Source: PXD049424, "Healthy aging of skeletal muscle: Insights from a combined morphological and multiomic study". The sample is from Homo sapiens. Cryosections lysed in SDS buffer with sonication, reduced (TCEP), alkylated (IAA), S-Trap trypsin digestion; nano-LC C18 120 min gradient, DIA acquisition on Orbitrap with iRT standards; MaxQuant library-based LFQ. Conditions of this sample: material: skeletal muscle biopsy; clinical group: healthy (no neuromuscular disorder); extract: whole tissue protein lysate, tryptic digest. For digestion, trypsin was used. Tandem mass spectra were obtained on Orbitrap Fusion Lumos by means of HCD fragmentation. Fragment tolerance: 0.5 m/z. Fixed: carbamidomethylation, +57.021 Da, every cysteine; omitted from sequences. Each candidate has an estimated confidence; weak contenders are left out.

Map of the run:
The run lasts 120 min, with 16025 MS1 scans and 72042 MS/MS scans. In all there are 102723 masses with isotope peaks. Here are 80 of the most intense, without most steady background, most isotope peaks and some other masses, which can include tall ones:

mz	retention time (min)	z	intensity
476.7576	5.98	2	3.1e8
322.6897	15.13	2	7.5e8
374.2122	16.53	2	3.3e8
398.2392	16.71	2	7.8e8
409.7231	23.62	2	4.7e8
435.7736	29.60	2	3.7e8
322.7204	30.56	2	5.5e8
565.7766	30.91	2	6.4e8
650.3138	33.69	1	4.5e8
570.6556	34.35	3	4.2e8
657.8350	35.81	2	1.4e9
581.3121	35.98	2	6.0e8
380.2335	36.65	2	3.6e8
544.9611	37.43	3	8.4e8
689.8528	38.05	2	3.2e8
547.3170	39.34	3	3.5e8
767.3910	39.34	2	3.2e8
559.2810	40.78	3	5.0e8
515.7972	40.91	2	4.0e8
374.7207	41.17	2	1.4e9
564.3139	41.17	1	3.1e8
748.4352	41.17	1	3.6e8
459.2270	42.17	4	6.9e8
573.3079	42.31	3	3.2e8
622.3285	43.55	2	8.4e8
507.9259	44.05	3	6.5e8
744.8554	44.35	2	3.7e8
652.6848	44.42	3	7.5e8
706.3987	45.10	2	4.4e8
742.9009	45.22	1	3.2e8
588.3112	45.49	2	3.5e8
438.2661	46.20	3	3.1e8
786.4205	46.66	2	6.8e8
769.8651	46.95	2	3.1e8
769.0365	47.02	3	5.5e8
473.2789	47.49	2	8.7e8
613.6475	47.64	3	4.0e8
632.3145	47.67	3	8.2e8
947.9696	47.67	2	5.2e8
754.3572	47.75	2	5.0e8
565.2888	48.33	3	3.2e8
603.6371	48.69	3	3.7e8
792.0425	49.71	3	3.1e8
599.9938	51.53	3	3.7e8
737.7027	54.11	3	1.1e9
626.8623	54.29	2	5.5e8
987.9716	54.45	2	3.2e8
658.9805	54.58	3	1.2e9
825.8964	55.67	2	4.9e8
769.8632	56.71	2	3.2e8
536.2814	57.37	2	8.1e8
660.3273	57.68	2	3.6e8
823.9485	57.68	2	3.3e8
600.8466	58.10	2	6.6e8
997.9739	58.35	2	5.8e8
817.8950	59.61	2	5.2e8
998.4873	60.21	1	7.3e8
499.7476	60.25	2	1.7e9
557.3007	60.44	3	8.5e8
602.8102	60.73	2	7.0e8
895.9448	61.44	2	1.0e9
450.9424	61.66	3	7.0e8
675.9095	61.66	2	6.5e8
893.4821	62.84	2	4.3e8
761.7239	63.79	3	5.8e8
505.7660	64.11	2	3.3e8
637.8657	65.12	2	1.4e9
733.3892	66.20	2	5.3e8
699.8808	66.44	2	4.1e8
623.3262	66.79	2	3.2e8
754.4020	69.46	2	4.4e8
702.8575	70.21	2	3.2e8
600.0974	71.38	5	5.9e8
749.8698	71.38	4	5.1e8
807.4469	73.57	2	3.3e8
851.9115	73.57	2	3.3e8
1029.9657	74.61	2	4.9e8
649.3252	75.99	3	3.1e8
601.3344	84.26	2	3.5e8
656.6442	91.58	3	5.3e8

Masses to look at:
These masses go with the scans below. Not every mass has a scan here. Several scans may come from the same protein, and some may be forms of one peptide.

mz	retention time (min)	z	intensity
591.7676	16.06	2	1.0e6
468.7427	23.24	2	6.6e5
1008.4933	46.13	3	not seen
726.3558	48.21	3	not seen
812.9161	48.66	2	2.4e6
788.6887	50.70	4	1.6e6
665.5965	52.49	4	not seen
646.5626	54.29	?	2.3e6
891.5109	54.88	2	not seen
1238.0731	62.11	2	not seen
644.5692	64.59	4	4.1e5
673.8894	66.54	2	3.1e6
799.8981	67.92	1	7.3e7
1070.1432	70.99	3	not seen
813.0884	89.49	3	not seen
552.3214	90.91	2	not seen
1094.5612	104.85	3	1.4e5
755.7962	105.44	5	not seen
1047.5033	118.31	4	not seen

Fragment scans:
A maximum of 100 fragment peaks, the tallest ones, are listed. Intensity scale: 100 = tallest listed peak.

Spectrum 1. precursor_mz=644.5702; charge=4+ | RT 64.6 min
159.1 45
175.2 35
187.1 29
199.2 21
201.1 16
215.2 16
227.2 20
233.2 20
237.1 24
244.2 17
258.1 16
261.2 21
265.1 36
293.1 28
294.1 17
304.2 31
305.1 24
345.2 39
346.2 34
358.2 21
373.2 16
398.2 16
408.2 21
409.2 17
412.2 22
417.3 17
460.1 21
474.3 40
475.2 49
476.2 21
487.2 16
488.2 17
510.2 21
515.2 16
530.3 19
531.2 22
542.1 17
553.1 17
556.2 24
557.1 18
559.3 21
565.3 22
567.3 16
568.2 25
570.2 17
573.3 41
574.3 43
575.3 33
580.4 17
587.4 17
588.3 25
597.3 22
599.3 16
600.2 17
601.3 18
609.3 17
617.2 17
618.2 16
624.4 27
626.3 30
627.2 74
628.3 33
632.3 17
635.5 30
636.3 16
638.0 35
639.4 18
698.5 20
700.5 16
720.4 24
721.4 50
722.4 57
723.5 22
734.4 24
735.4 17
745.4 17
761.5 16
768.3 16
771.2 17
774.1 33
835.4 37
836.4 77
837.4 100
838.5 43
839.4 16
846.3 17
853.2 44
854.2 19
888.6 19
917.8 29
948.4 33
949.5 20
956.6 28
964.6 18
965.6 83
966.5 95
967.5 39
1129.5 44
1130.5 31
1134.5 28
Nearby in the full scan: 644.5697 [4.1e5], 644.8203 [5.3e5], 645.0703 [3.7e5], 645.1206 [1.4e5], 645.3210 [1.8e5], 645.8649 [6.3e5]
Ions assigned: 175.2 y1 +R | 373.2 y3 +VV | 510.2 y4 +H | 597.3 y5 +S | 734.4 y6 +H | 948.4 y8 +DV | 1134.5 y9 +W | 745.4 y12++ +ELL | 774.1 y13++ +G | 853.2 y15++ +GT | 888.6 y16++ +A | 965.6 y18++ +PG | 1129.5 y21++ +AAW | 261.2 b2 +ME | 460.1 b5 +GAA | 721.4 b15++ | 233.2 a2 | 159.1 imm. W | 949.5 y8 isotope
What it could be: {"MEGAAWPGAGTGELLWDVHSHVVR": "confident, 99%"}
Protein: Obscurin (OBSCN, Q5VST9)

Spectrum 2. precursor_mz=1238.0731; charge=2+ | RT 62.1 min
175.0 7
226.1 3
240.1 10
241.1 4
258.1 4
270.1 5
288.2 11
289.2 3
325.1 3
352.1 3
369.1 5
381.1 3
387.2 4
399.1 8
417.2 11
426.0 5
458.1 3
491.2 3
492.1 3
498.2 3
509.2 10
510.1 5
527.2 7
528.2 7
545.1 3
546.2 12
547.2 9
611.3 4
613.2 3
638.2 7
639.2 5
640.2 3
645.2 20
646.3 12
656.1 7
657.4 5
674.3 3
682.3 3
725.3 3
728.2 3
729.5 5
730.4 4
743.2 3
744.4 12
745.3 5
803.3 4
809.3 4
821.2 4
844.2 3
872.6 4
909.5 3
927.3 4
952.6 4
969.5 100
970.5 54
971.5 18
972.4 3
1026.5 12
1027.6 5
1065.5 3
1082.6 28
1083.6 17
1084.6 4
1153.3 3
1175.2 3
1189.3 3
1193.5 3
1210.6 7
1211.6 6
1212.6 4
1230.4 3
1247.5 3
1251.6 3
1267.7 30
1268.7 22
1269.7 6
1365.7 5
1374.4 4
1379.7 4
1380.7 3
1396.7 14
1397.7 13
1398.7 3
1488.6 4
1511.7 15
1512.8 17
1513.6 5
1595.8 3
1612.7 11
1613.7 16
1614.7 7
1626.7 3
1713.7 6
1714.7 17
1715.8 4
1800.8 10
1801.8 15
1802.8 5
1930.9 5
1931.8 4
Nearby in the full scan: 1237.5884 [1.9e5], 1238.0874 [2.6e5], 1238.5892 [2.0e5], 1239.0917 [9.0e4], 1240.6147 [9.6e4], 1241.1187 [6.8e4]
Ions assigned: 175.0 y1 +R | 288.2 y2 +L | 417.2 y3 +E | 546.2 y4 +E | 645.2 y5 +V | 744.4 y6 +V | 872.6 y7 +Q | 969.5 y8 +P | 1082.6 y9 +L | 1211.6 y10 +Q[+0.9840] | 1268.7 y11 +G | 1397.7 y12 +E | 1512.8 y13 +D | 1613.7 y14 +T | 1714.7 y15 +T | 1801.8 y16 +S | 1930.9 y17 +E | 258.1 b2 +EQ | 387.2 b3 +E | 545.1 b5 +GT | 674.3 b6 +E | 270.1 y2-H2O | 399.1 y3-H2O | 952.6 y8-NH3 | 1065.5 y9-NH3 | 1251.6 y11-NH3 | 1379.7 y12-H2O | 1595.8 y14-H2O | 240.1 b2-H2O | 369.1 b3-H2O | 527.2 b5-H2O | 743.2 b7-H2O | 844.2 b8-H2O | 1247.5 b12-NH3 | 1488.6 b14-H2O | 1713.7 b16-H2O | 745.3 y6 isotope | 970.5 y8 isotope | 1083.6 y9 isotope | 1212.6 y10 isotope | 1269.7 y11 isotope | 1398.7 y12 isotope | 1513.6 y13 isotope | 1614.7 y14 isotope | 1715.8 y15 isotope | 1931.8 y17 isotope
What it could be: {"EQEGTESTTDEGQ[+0.9840]LPQVVEELR": "likely, 75%", "EQEGTESTTDEGQLPQ[+0.9840]VVEELR": "unlikely, 15%"}
The doubt is over which residue is modified.
Protein: Obscurin (OBSCN, Q5VST9)

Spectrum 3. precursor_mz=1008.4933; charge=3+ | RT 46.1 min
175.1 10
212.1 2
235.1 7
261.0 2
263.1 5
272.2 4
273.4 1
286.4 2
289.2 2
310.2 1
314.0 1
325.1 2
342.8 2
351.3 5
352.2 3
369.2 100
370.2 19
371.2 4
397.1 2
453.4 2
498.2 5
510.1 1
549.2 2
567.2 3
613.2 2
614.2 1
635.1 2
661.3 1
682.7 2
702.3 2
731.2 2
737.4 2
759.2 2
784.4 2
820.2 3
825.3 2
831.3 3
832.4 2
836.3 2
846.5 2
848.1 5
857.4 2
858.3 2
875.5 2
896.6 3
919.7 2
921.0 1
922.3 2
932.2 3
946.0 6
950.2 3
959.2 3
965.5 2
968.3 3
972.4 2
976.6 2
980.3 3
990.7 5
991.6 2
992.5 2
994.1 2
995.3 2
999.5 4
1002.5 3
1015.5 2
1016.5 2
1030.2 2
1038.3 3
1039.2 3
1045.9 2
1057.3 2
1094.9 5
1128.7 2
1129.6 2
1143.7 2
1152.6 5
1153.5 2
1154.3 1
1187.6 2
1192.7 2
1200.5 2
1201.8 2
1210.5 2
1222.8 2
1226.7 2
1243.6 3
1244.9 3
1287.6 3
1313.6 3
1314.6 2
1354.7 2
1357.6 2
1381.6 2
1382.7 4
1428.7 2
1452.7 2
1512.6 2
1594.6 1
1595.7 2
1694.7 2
Ions assigned: no ion series assigned
What it could be: no confident match

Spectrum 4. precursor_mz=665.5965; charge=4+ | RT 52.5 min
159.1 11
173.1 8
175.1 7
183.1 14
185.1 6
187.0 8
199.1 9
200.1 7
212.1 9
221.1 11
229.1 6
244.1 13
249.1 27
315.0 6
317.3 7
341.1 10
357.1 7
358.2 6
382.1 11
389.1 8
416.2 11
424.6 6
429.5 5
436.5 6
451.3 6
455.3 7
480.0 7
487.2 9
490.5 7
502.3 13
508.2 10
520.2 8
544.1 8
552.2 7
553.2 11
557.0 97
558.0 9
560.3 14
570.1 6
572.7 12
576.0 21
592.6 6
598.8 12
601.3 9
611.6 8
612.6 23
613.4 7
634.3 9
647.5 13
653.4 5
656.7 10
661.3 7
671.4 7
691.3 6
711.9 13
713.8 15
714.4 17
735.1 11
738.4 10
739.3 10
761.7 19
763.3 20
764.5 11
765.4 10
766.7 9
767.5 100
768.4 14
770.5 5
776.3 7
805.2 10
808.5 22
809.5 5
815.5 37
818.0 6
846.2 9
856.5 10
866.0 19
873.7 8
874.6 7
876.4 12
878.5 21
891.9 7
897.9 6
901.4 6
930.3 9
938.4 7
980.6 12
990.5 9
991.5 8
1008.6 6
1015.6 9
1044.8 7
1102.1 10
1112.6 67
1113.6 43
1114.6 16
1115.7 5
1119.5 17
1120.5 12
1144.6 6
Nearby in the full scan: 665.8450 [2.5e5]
Ions assigned: 175.1 y1 +R | 389.1 y3 +TL | 502.3 y4 +L | 601.3 y5 +V | 738.4 y6 +H | 901.4 y7 +Y | 451.3 y7++ | 1015.6 y9 +GG | 1112.6 y10 +P | 656.7 y12++ +AQ | 770.5 y14++ +ID | 891.9 y16++ +NE | 199.1 b2 +TP | 520.2 b5 +LHA | 634.3 b6 +N | 763.3 b7 +E | 382.1 b7++ | 876.4 b8 +L | 990.5 b9 +N | 1119.5 b10 +E | 560.3 b10++ | 557.0 y15+++ or y10++ | 764.5 b7 isotope | 1113.6 y10 isotope | 1120.5 b10 isotope
What it could be: {"TPLHANELNEIDAQPGGYHVLTLR with an M+1 precursor": "probable, 90%"}
Protein: Obscurin (OBSCN, Q5VST9)

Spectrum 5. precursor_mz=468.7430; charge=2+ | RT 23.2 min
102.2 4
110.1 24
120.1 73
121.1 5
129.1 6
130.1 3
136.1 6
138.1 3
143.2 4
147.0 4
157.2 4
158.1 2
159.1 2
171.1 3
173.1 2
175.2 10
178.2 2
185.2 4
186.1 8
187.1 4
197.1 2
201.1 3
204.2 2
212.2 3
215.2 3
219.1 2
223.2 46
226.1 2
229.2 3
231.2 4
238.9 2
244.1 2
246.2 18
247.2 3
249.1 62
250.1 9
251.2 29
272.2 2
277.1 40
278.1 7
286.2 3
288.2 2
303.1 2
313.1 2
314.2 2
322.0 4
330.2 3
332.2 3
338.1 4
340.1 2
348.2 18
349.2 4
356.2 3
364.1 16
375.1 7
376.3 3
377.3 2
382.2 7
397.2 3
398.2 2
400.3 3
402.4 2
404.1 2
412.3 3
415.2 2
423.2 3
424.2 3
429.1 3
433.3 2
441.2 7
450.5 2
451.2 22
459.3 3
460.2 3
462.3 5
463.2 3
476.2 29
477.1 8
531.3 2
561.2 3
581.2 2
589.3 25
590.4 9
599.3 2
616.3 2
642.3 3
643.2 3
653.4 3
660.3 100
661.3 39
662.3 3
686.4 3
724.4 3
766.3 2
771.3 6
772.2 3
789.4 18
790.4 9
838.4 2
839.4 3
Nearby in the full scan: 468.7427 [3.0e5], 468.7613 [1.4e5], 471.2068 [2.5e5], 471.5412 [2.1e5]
Ions assigned: 175.2 y1 +R | 246.2 y2 +A | 375.1 y3 +E | 476.2 y4 +T | 589.3 y5 +L | 660.3 y6 +A | 789.4 y7 +E | 277.1 b2 +FE | 348.2 b3 +A | 642.3 y6-H2O | 330.2 b3-H2O | 249.1 a2 | 376.3 y3 isotope | 477.1 y4 isotope | 590.4 y5 isotope | 661.3 y6 isotope | 790.4 y7 isotope
What it could be: {"FEALTEAR": "confident, 99%"}
Protein: Obscurin (OBSCN, Q5VST9)

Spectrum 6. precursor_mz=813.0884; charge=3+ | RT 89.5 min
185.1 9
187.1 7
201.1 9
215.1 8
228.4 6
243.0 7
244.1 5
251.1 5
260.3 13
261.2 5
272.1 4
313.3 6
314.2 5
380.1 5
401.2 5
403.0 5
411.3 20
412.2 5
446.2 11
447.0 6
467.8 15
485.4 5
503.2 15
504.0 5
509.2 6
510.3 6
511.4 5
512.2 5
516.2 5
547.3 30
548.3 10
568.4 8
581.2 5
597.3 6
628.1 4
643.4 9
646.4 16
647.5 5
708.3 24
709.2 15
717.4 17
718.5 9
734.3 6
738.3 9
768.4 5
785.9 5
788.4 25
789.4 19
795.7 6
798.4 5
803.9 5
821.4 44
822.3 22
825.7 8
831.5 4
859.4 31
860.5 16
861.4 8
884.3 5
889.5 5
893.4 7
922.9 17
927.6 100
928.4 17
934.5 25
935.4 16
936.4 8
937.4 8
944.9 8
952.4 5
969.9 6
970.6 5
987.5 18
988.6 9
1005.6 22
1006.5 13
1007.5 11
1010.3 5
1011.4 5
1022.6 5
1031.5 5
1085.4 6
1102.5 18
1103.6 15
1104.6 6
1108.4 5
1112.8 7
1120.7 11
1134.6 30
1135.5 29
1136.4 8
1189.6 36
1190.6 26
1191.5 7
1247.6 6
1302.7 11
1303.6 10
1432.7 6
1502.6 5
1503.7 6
Ions assigned: 260.3 y2 +LK | 446.2 y3 +W | 547.3 y4 +T | 646.4 y5 +V | 717.4 y6 +A | 788.4 y7 +A | 859.4 y8 +A | 987.5 y9 +Q | 1102.5 y10 +D | 1189.6 y11 +S | 1302.7 y12 +L | 251.1 b2 +LH | 380.1 b3 +E | 509.2 b4 +E | 708.3 b6 +AQ | 821.4 b7 +L | 411.3 b7++ | 934.5 b8 +L | 467.8 b8++ | 1005.6 b9 +A | 503.2 b9++ | 1134.6 b10 +E | 1247.6 b11 +L | 970.6 y9-NH3 | 548.3 y4 isotope | 647.5 y5 isotope | 718.5 y6 isotope | 822.3 b7 isotope | 935.4 b8 isotope | 988.6 y9 isotope | 1006.5 b9 isotope | 1103.6 y10 isotope | 1190.6 y11 isotope | 1303.6 y12 isotope
What it could be: {"LHEEAQLLAELSDQAAAVTWLK with an M+1 precursor": "possible, 40%", "LHEEAQLLAELSDQ[+0.9840]AAAVTWLK": "possible, 40%"}
The 1 Da shift has two readings: isotope or deamidation.
Protein: Obscurin (OBSCN, Q5VST9), if the peptide is right

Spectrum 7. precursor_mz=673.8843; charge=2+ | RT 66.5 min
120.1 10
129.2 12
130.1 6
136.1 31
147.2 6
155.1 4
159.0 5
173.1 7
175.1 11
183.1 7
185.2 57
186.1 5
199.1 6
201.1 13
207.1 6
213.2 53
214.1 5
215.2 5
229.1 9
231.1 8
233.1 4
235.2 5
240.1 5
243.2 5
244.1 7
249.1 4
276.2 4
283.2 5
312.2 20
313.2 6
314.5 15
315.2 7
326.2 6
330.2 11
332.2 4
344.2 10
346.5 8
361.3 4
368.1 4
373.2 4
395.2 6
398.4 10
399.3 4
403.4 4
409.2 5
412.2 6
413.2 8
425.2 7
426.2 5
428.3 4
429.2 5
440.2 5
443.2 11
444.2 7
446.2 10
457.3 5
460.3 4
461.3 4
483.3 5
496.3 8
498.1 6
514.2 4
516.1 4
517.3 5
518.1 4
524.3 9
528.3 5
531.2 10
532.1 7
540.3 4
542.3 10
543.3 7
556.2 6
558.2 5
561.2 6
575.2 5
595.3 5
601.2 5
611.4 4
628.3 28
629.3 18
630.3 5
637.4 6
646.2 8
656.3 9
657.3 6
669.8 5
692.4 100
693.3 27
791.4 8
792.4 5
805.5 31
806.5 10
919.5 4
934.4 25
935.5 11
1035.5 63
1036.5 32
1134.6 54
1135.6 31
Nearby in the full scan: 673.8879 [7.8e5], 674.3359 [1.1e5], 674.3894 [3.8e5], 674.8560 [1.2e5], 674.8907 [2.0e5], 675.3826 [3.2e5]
Ions assigned: 175.1 y1 +R | 409.2 y3 +FS | 496.3 y4 +S | 595.3 y5 +V | 692.4 y6 +P | 805.5 y7 +L | 934.4 y8 +E | 1035.5 y9 +T | 1134.6 y10 +V | 213.2 b2 +LV | 312.2 b3 +V | 413.2 b4 +T | 542.3 b5 +E | 244.1 y2-H2O | 395.2 b4-H2O | 524.3 b5-H2O | 637.4 b6-H2O | 185.2 a2 | 514.2 a5 | 120.1 imm. F | 693.3 y6 isotope | 806.5 y7 isotope | 935.5 y8 isotope | 1036.5 y9 isotope | 1135.6 y10 isotope
What it could be: {"LVVTELPVSFSR": "probable, 90%"}
Protein: Obscurin (OBSCN, Q5VST9)

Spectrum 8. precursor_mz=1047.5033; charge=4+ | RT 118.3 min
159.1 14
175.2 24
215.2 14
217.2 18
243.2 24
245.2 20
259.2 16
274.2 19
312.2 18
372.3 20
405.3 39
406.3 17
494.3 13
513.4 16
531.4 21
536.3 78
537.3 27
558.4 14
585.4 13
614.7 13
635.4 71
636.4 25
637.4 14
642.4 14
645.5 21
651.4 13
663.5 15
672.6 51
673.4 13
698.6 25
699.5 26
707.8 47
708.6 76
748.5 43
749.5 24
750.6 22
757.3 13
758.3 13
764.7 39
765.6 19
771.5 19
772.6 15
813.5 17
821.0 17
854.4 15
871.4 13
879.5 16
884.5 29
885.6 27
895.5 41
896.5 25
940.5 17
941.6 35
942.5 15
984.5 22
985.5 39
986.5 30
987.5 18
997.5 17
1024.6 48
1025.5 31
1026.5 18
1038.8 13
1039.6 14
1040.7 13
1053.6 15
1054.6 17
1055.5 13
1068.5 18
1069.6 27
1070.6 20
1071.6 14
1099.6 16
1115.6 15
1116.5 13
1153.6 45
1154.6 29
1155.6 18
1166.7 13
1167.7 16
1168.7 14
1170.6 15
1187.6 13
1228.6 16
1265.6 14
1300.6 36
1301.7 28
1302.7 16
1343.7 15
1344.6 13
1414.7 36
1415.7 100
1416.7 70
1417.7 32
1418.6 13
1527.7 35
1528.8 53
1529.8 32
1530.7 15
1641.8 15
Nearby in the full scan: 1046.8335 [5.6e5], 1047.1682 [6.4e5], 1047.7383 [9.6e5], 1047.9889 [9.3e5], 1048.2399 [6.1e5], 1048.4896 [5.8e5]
Ions assigned: 175.2 y1 +R | 274.2 y2 +V | 405.3 y3 +M | 536.3 y4 +M | 635.4 y5 +V | 748.5 y6 +L | 895.5 y7 +F | 1024.6 y8 +E | 1153.6 y9 +E | 1300.6 y10 +F | 1415.7 y11 +D | 708.6 y11++ | 1528.8 y12 +I | 245.2 b2 +ML | 531.4 b5 +GQT | 1115.6 b10 | 558.4 b10++ | 1228.6 b11 +L | 1343.7 b12 +D | 672.6 b12++ | 1414.7 b13 +A | 707.8 b13++ | 1527.7 b14 +I | 764.7 b14++ | 821.0 b15++ +I | 217.2 a2 | 537.3 y4 isotope | 636.4 y5 isotope | 749.5 y6 isotope | 896.5 y7 isotope | 1025.5 y8 isotope | 1116.5 b10 isotope | 1154.6 y9 isotope | 1301.7 y10 isotope | 1344.6 b12 isotope | 1416.7 y11 isotope | 1529.8 y12 isotope
What it could be: {"MLGQTPTKEELDAIIEEVDEDGSGTIDFEEFLVMMVR": "confident, 99%"}
Protein: Troponin C, skeletal muscle (TNNC2, P02585)

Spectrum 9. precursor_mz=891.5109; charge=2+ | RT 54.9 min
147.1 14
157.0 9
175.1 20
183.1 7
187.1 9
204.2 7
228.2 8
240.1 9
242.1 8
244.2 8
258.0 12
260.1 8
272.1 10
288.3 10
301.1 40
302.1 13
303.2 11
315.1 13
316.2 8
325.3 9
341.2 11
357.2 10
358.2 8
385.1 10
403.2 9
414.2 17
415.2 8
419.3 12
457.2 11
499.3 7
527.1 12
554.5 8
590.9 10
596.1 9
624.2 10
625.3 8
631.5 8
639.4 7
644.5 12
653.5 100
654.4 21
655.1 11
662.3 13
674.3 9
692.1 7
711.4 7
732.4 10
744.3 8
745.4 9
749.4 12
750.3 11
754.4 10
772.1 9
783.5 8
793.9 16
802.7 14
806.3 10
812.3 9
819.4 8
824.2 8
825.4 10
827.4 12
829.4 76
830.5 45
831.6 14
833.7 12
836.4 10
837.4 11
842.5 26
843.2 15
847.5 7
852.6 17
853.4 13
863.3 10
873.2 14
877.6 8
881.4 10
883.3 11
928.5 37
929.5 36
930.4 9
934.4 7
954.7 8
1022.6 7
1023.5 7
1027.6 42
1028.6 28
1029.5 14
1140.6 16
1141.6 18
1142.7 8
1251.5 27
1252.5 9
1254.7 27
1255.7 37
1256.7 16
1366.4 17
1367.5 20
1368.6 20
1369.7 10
Ions assigned: 175.1 y1 +R | 272.1 y2 +P | 457.2 y4 +GK | 732.4 y6 +FQ | 829.4 y7 +P | 928.5 y8 +V | 1027.6 y9 +V | 1140.6 y10 +L | 1254.7 y11 +N | 157.0 b2 +VG | 414.2 b4 +EQ | 527.1 b5 +L | 754.4 b7 +NL | 624.2 b6-NH3 | 836.4 b8-NH3 | 934.4 b9-H2O | 258.0 a3 | 499.3 a5 | 830.5 y7 isotope | 1028.6 y9 isotope
What it could be: {"VGEQLNLVVPFQGKPR with an M+1 precursor": "probable, 90%"}
Protein: Myosin-binding protein C, fast-type (MYBPC2, Q14324)

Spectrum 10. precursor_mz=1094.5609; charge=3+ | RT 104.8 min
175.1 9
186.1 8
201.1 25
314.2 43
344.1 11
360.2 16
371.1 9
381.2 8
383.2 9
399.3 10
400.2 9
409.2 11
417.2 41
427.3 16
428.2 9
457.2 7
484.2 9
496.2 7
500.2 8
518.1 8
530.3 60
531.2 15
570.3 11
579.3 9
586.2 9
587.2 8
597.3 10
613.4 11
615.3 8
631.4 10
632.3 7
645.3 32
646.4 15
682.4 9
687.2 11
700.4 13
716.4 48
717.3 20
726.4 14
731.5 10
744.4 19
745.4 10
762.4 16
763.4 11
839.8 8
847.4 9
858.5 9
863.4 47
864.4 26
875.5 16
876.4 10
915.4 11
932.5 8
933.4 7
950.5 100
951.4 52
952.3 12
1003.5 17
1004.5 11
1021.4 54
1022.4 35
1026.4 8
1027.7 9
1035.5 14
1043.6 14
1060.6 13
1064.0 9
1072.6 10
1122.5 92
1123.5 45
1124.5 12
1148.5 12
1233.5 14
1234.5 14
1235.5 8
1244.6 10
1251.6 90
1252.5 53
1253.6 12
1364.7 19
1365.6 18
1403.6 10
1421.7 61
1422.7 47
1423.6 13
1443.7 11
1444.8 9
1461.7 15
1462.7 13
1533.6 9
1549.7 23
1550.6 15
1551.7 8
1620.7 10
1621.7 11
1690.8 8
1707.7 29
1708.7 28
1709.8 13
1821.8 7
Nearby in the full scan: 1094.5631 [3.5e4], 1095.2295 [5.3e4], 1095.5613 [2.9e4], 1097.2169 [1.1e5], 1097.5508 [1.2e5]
Ions assigned: 175.1 y1 +R | 360.2 y3 +GQ | 417.2 y4 +G | 530.3 y5 +L | 645.3 y6 +D | 716.4 y7 +A | 863.4 y8 +F | 950.5 y9 +S | 1021.4 y10 +A | 1122.5 y11 +T | 1251.6 y12 +E | 1364.7 y13 +L | 1421.7 y14 +G | 1549.7 y15 +Q | 1620.7 y16 +A | 1707.7 y17 +S | 201.1 b2 +EA | 314.2 b3 +L | 427.3 b4 +I | 615.3 b6 +ST | 762.4 b7 +F | 875.5 b8 +L | 1003.5 b9 +Q | 1060.6 b10 +G | 1461.7 b14 | 932.5 y9-H2O | 1690.8 y17-NH3 | 409.2 b4-H2O | 496.2 b5-H2O | 597.3 b6-H2O | 744.4 b7-H2O | 1043.6 b10-NH3 | 1244.6 b12-H2O | 1443.7 b14-H2O | 531.2 y5 isotope | 646.4 y6 isotope | 717.3 y7 isotope | 745.4 b7-H2O isotope | 864.4 y8 isotope | 876.4 b8 isotope | 951.4 y9 isotope | 1022.4 y10 isotope | 1123.5 y11 isotope | 1252.5 y12 isotope | 1365.6 y13 isotope | 1422.7 y14 isotope | 1462.7 b14 isotope | 1550.6 y15 isotope | 1621.7 y16 isotope | 1708.7 y17 isotope
What it could be: {"EALISTFLQGTTQAISAQGLETASFADLGGQR": "confident, 99%"}
Protein: Obscurin (OBSCN, Q5VST9)

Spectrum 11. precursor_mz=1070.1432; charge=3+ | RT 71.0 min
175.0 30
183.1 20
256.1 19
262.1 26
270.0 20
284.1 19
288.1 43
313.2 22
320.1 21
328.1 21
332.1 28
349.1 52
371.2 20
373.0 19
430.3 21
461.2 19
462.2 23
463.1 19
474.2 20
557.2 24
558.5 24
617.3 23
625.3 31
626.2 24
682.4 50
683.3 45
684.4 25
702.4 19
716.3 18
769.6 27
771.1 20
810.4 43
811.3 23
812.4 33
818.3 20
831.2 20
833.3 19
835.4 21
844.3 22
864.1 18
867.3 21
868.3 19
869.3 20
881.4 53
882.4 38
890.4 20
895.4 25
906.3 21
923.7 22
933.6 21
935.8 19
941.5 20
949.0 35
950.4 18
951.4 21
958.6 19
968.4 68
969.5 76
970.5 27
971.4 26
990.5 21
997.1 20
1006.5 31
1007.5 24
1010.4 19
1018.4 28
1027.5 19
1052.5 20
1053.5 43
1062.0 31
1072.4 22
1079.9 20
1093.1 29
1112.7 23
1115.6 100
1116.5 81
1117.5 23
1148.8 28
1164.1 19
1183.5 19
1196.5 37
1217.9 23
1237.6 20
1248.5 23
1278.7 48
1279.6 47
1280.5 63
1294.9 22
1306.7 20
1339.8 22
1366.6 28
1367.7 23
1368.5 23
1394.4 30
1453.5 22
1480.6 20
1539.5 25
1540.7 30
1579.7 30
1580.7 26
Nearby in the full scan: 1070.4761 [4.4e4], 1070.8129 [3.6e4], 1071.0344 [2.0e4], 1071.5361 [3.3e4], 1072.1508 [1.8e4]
Ions assigned: 175.0 y1 +R | 262.1 y2 +S | 349.1 y3 +S | 462.2 y4 +L | 625.3 y5 +Y | 313.2 y5++ | 682.4 y6 +G | 810.4 y7 +Q | 881.4 y8 +A | 968.4 y9 +S | 1115.6 y10 +F | 558.5 y10++ | 1278.7 y11 +Y | 328.1 b3 +VDL | 617.3 b6 +TST | 895.4 b8 +DY | 1010.4 b9 +D | 1368.5 b13 | 1540.7 b15 +AT | 332.1 y3-NH3 | 951.4 y9-NH3 | 835.4 b16++ or y15++ | 811.3 y7 isotope | 882.4 y8 isotope | 1116.5 y10 isotope | 1279.6 y11 isotope
What it could be: {"VDLTSTDYDTAADATESSSYFSAQGYLSSR": "confident, 99%"}
Protein: Obscurin (OBSCN, Q5VST9)

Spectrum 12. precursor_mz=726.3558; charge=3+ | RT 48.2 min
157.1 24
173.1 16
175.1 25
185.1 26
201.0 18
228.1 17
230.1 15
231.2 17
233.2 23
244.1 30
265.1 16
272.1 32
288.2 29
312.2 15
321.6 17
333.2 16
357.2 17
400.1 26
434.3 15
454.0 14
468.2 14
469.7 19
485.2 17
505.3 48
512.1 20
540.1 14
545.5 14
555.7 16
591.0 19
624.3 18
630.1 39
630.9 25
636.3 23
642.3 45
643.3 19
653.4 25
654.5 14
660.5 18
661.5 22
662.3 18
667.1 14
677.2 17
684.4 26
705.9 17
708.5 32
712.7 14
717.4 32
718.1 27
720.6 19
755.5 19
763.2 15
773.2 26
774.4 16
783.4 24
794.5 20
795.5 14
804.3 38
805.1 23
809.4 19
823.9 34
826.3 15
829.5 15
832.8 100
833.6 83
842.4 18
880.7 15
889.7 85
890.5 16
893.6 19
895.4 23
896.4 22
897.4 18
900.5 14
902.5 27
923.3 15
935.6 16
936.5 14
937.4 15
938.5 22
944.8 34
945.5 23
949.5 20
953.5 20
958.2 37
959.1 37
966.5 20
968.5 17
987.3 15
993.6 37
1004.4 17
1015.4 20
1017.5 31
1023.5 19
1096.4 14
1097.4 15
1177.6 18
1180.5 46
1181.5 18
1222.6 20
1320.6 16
Ions assigned: 175.1 y1 +R | 333.2 y3 +GT | 505.3 y5 +TA | 642.3 y6 +H | 755.5 y7 +L | 902.5 y8 +F | 1017.5 y9 +D | 1180.5 y10 +Y | 591.0 y10++ | 804.3 y14++ | 832.8 y15++ +G | 889.7 y16++ +L | 953.5 y17++ +Q | 173.1 b2 +DG | 272.1 b3 +V | 400.1 b4 +Q | 157.1 y1-H2O | 624.3 y6-H2O | 244.1 a3 | 485.2 a5 | 720.6 p-H2O+++ | 643.3 y6 isotope | 1181.5 y10 isotope
What it could be: {"DGVQLGPSDKYDFLHTAGTR": "confident, 99%"}
Protein: Obscurin (OBSCN, Q5VST9)

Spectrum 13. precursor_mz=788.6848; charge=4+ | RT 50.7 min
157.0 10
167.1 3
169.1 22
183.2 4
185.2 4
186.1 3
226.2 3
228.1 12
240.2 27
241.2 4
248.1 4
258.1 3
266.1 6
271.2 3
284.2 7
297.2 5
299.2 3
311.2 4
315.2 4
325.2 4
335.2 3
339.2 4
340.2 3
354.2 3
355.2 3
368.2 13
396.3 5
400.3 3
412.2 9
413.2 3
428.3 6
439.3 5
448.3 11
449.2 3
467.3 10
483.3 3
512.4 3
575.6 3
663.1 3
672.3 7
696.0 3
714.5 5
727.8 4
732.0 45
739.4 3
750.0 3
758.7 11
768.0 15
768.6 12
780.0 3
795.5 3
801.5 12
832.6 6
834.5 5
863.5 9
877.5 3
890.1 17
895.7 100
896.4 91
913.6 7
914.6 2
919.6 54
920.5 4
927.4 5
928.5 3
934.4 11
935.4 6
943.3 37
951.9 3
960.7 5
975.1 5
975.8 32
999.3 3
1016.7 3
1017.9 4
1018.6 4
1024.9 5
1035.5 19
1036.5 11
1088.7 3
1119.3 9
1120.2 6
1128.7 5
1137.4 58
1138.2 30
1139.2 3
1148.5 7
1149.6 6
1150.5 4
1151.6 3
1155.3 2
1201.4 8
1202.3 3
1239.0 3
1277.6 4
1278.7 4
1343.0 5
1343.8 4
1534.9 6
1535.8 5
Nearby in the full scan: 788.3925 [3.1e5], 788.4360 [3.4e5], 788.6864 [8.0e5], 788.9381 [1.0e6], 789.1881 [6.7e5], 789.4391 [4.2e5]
Ions assigned: 248.1 y2 +TK | 335.2 y3 +S | 448.3 y4 +L | 927.4 y9 | 1534.9 y15 | 768.0 y15++ | 832.6 y16++ +E | 896.4 y17++ +Q | 960.7 y18++ +Q | 1137.4 y21++ +PQQ[+0.9840] | 863.5 y24+++ +SVK | 919.6 y26+++ +AP | 943.3 y27+++ +A | 975.8 y28+++ +P | 157.0 b2 +VG | 228.1 b3 +A | 325.2 b4 +P | 396.3 b5 +A | 467.3 b6 +A | 1035.5 b21++ | 368.2 a5 | 928.5 y9 isotope | 1535.8 y15 isotope
What it could be: {"VGAPAAPSVKPQQ[+0.9840]QQEPLAAVRPPLGDLSTK": "unlikely, 25%", "VGAPAAPSVKPQ[+0.9840]QQQEPLAAVRPPLGDLSTK": "unlikely, 25%", "VGAPAAPSVKPQQQQEPLAAVRPPLGDLSTK with an M+1 precursor": "unlikely, 20%", "VGAPAAPSVKPQQQ[+0.9840]QEPLAAVRPPLGDLSTK": "unlikely, 20%"}
Protein: Obscurin (OBSCN, Q5VST9)

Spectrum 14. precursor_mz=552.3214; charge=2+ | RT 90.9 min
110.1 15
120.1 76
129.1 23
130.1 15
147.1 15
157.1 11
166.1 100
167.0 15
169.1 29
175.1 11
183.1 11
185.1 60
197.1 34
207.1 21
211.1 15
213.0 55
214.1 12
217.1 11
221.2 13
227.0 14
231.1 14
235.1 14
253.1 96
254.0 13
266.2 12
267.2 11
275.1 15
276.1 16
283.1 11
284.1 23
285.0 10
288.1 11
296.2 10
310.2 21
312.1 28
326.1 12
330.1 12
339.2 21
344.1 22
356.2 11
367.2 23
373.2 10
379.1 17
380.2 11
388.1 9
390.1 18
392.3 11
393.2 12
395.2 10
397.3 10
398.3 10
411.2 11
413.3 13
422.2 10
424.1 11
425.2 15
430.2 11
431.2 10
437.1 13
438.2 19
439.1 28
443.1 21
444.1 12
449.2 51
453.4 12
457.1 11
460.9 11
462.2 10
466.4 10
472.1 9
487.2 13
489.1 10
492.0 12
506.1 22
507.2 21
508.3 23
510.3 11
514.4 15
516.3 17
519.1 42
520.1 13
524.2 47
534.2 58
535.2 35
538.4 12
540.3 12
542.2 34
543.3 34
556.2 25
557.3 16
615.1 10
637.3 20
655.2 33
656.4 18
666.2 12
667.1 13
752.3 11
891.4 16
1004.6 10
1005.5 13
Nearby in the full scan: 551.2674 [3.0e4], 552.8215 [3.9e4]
Against scan 7, this peptide measures about 243.13 Da lighter. Recurring here: scan 7's b2, b3, b4 and b5. Moved by the same mass: scan 7's y3 to 166.1 (y1 here), y4 to 253.1 (y2 here), y6 to 449.2 (y4 here), y10 to 891.4 (y8 here).
Ions assigned: 166.1 y1 +F | 253.1 y2 +S | 449.2 y4 +PV | 891.4 y8 | 213.0 b2 +LV | 312.1 b3 +V | 413.3 b4 +T | 542.2 b5 +E | 655.2 b6 +L | 752.3 b7 +P | 395.2 b4-H2O | 524.2 b5-H2O | 637.3 b6-H2O | 185.1 a2 | 284.1 a3 | 543.3 p-H2O++ | 120.1 imm. F | 656.4 b6 isotope
What it could be: {"LVVTELPVSF": "confident, 99%"}
Protein: Obscurin (OBSCN, Q5VST9)

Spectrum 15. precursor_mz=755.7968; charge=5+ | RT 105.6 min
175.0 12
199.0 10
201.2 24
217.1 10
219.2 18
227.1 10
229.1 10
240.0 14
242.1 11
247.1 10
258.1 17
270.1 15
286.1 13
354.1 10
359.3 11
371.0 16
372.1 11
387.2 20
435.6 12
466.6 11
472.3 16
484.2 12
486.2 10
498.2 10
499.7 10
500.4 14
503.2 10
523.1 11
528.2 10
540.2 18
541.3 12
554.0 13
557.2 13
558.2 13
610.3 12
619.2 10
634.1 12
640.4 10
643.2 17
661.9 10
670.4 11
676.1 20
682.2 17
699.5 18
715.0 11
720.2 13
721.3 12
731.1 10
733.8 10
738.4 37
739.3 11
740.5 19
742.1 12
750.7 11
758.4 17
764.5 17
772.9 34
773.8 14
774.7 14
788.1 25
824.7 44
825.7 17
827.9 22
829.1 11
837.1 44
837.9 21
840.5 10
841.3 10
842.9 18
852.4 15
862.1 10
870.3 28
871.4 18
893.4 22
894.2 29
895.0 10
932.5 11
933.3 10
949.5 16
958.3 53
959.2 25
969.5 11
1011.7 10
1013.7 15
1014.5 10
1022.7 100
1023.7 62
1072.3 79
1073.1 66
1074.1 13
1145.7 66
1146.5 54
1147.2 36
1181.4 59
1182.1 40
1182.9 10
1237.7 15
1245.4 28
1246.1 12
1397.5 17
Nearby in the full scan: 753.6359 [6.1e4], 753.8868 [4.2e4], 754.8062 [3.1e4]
Ions assigned: 175.0 y1 +R | 932.5 y7 | 772.9 y12++ | 837.1 y13++ +Q | 958.3 y15++ +EL | 1022.7 y16++ +E | 1072.3 y17++ +V | 1145.7 y18++ +F | 1181.4 y19++ +A | 1245.4 y20++ +Q | 201.2 b2 +LS | 387.2 b4 +SV | 500.4 b5 +I | 870.3 b8 +QEL | 1246.1 b22++ | 286.1 y2-H2O | 270.1 b3-H2O | 610.3 b6-H2O | 852.4 b8-H2O | 682.2 y5 or y16+++ | 871.4 b8 isotope
What it could be: {"LSSVIQELLSSEQAFVEELQFLQSHHLQHLER": "confident, 99%"}
Protein: Obscurin (OBSCN, Q5VST9)

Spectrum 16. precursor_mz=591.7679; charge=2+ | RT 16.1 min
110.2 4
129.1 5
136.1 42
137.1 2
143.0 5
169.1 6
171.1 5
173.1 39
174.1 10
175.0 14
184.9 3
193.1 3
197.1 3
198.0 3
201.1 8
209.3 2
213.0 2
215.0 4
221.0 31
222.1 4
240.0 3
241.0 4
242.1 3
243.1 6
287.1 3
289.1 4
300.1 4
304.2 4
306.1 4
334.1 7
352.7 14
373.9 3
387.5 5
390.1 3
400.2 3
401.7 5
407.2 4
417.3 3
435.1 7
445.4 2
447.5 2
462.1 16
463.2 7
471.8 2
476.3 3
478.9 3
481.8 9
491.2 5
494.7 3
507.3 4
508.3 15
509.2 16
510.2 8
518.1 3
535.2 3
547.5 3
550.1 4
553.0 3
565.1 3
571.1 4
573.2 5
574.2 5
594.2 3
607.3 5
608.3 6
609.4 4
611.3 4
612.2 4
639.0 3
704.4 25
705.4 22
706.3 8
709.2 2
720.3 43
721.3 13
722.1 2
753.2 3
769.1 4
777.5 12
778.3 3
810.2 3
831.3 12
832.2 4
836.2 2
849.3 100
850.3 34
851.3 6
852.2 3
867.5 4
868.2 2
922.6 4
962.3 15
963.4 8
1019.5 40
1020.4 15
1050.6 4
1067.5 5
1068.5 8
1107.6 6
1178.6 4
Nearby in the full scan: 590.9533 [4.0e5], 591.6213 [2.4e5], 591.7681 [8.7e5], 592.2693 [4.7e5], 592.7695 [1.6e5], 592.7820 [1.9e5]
Ions assigned: 175.0 y1 +R | 304.2 y2 +E | 462.1 y4 +GT | 720.3 y6 +EE | 849.3 y7 +E | 962.3 y8 +I | 481.8 y8++ | 1019.5 y9 +G | 221.0 b2 +YG | 334.1 b3 +I | 463.2 b4 +E | 721.3 b6 +EE | 778.3 b7 +G | 573.2 y5-H2O | 831.3 y7-H2O | 193.1 a2 | 306.1 a3 | 435.1 a4 | 722.1 b6 isotope | 850.3 y7 isotope | 963.4 y8 isotope | 1020.4 y9 isotope
What it could be: {"YGIEEEGTER": "confident, 99%"}
Protein: Obscurin (OBSCN, Q5VST9)

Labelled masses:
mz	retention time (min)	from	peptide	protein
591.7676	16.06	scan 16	YGIEEEGTER	OBSCN
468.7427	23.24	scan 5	FEALTEAR	OBSCN
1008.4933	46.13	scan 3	not assigned	-
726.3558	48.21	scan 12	DGVQLGPSDKYDFLHTAGTR	OBSCN
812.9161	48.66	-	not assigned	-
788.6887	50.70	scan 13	VGAPAAPSVKPQQ[+0.9840]QQEPLAAVRPPLGDLSTK (modification uncertain)	OBSCN
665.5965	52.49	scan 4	TPLHANELNEIDAQPGGYHVLTLR with an M+1 precursor	OBSCN
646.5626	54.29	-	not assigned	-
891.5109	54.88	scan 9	VGEQLNLVVPFQGKPR with an M+1 precursor	MYBPC2
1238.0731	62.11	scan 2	EQEGTESTTDEGQ[+0.9840]LPQVVEELR (site uncertain)	OBSCN
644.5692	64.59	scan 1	MEGAAWPGAGTGELLWDVHSHVVR	OBSCN
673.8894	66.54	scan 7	LVVTELPVSFSR	OBSCN
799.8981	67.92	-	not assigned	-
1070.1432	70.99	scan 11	VDLTSTDYDTAADATESSSYFSAQGYLSSR	OBSCN
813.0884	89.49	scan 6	LHEEAQLLAELSDQAAAVTWLK with an M+1 precursor (only a guess)	OBSCN, if the peptide is right
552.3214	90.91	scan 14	LVVTELPVSF	OBSCN
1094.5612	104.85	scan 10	EALISTFLQGTTQAISAQGLETASFADLGGQR	OBSCN
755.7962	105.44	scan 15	LSSVIQELLSSEQAFVEELQFLQSHHLQHLER	OBSCN
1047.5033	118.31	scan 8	MLGQTPTKEELDAIIEEVDEDGSGTIDFEEFLVMMVR	TNNC2

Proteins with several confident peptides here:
- Scans 1, 2, 4, 5, 7, 10, 11, 12, 13, 14, 15 and 16: 12 peptides of Obscurin (OBSCN, Q5VST9). These scans cover residues 378-387, 2159-2170, 2682-2701, 3043-3066, 4835-4865, 5062-5069, 5216-5267, 5480-5511, 5694-5725 and 6314-6337 of its 7968 residues. Scan 6 may belong here too.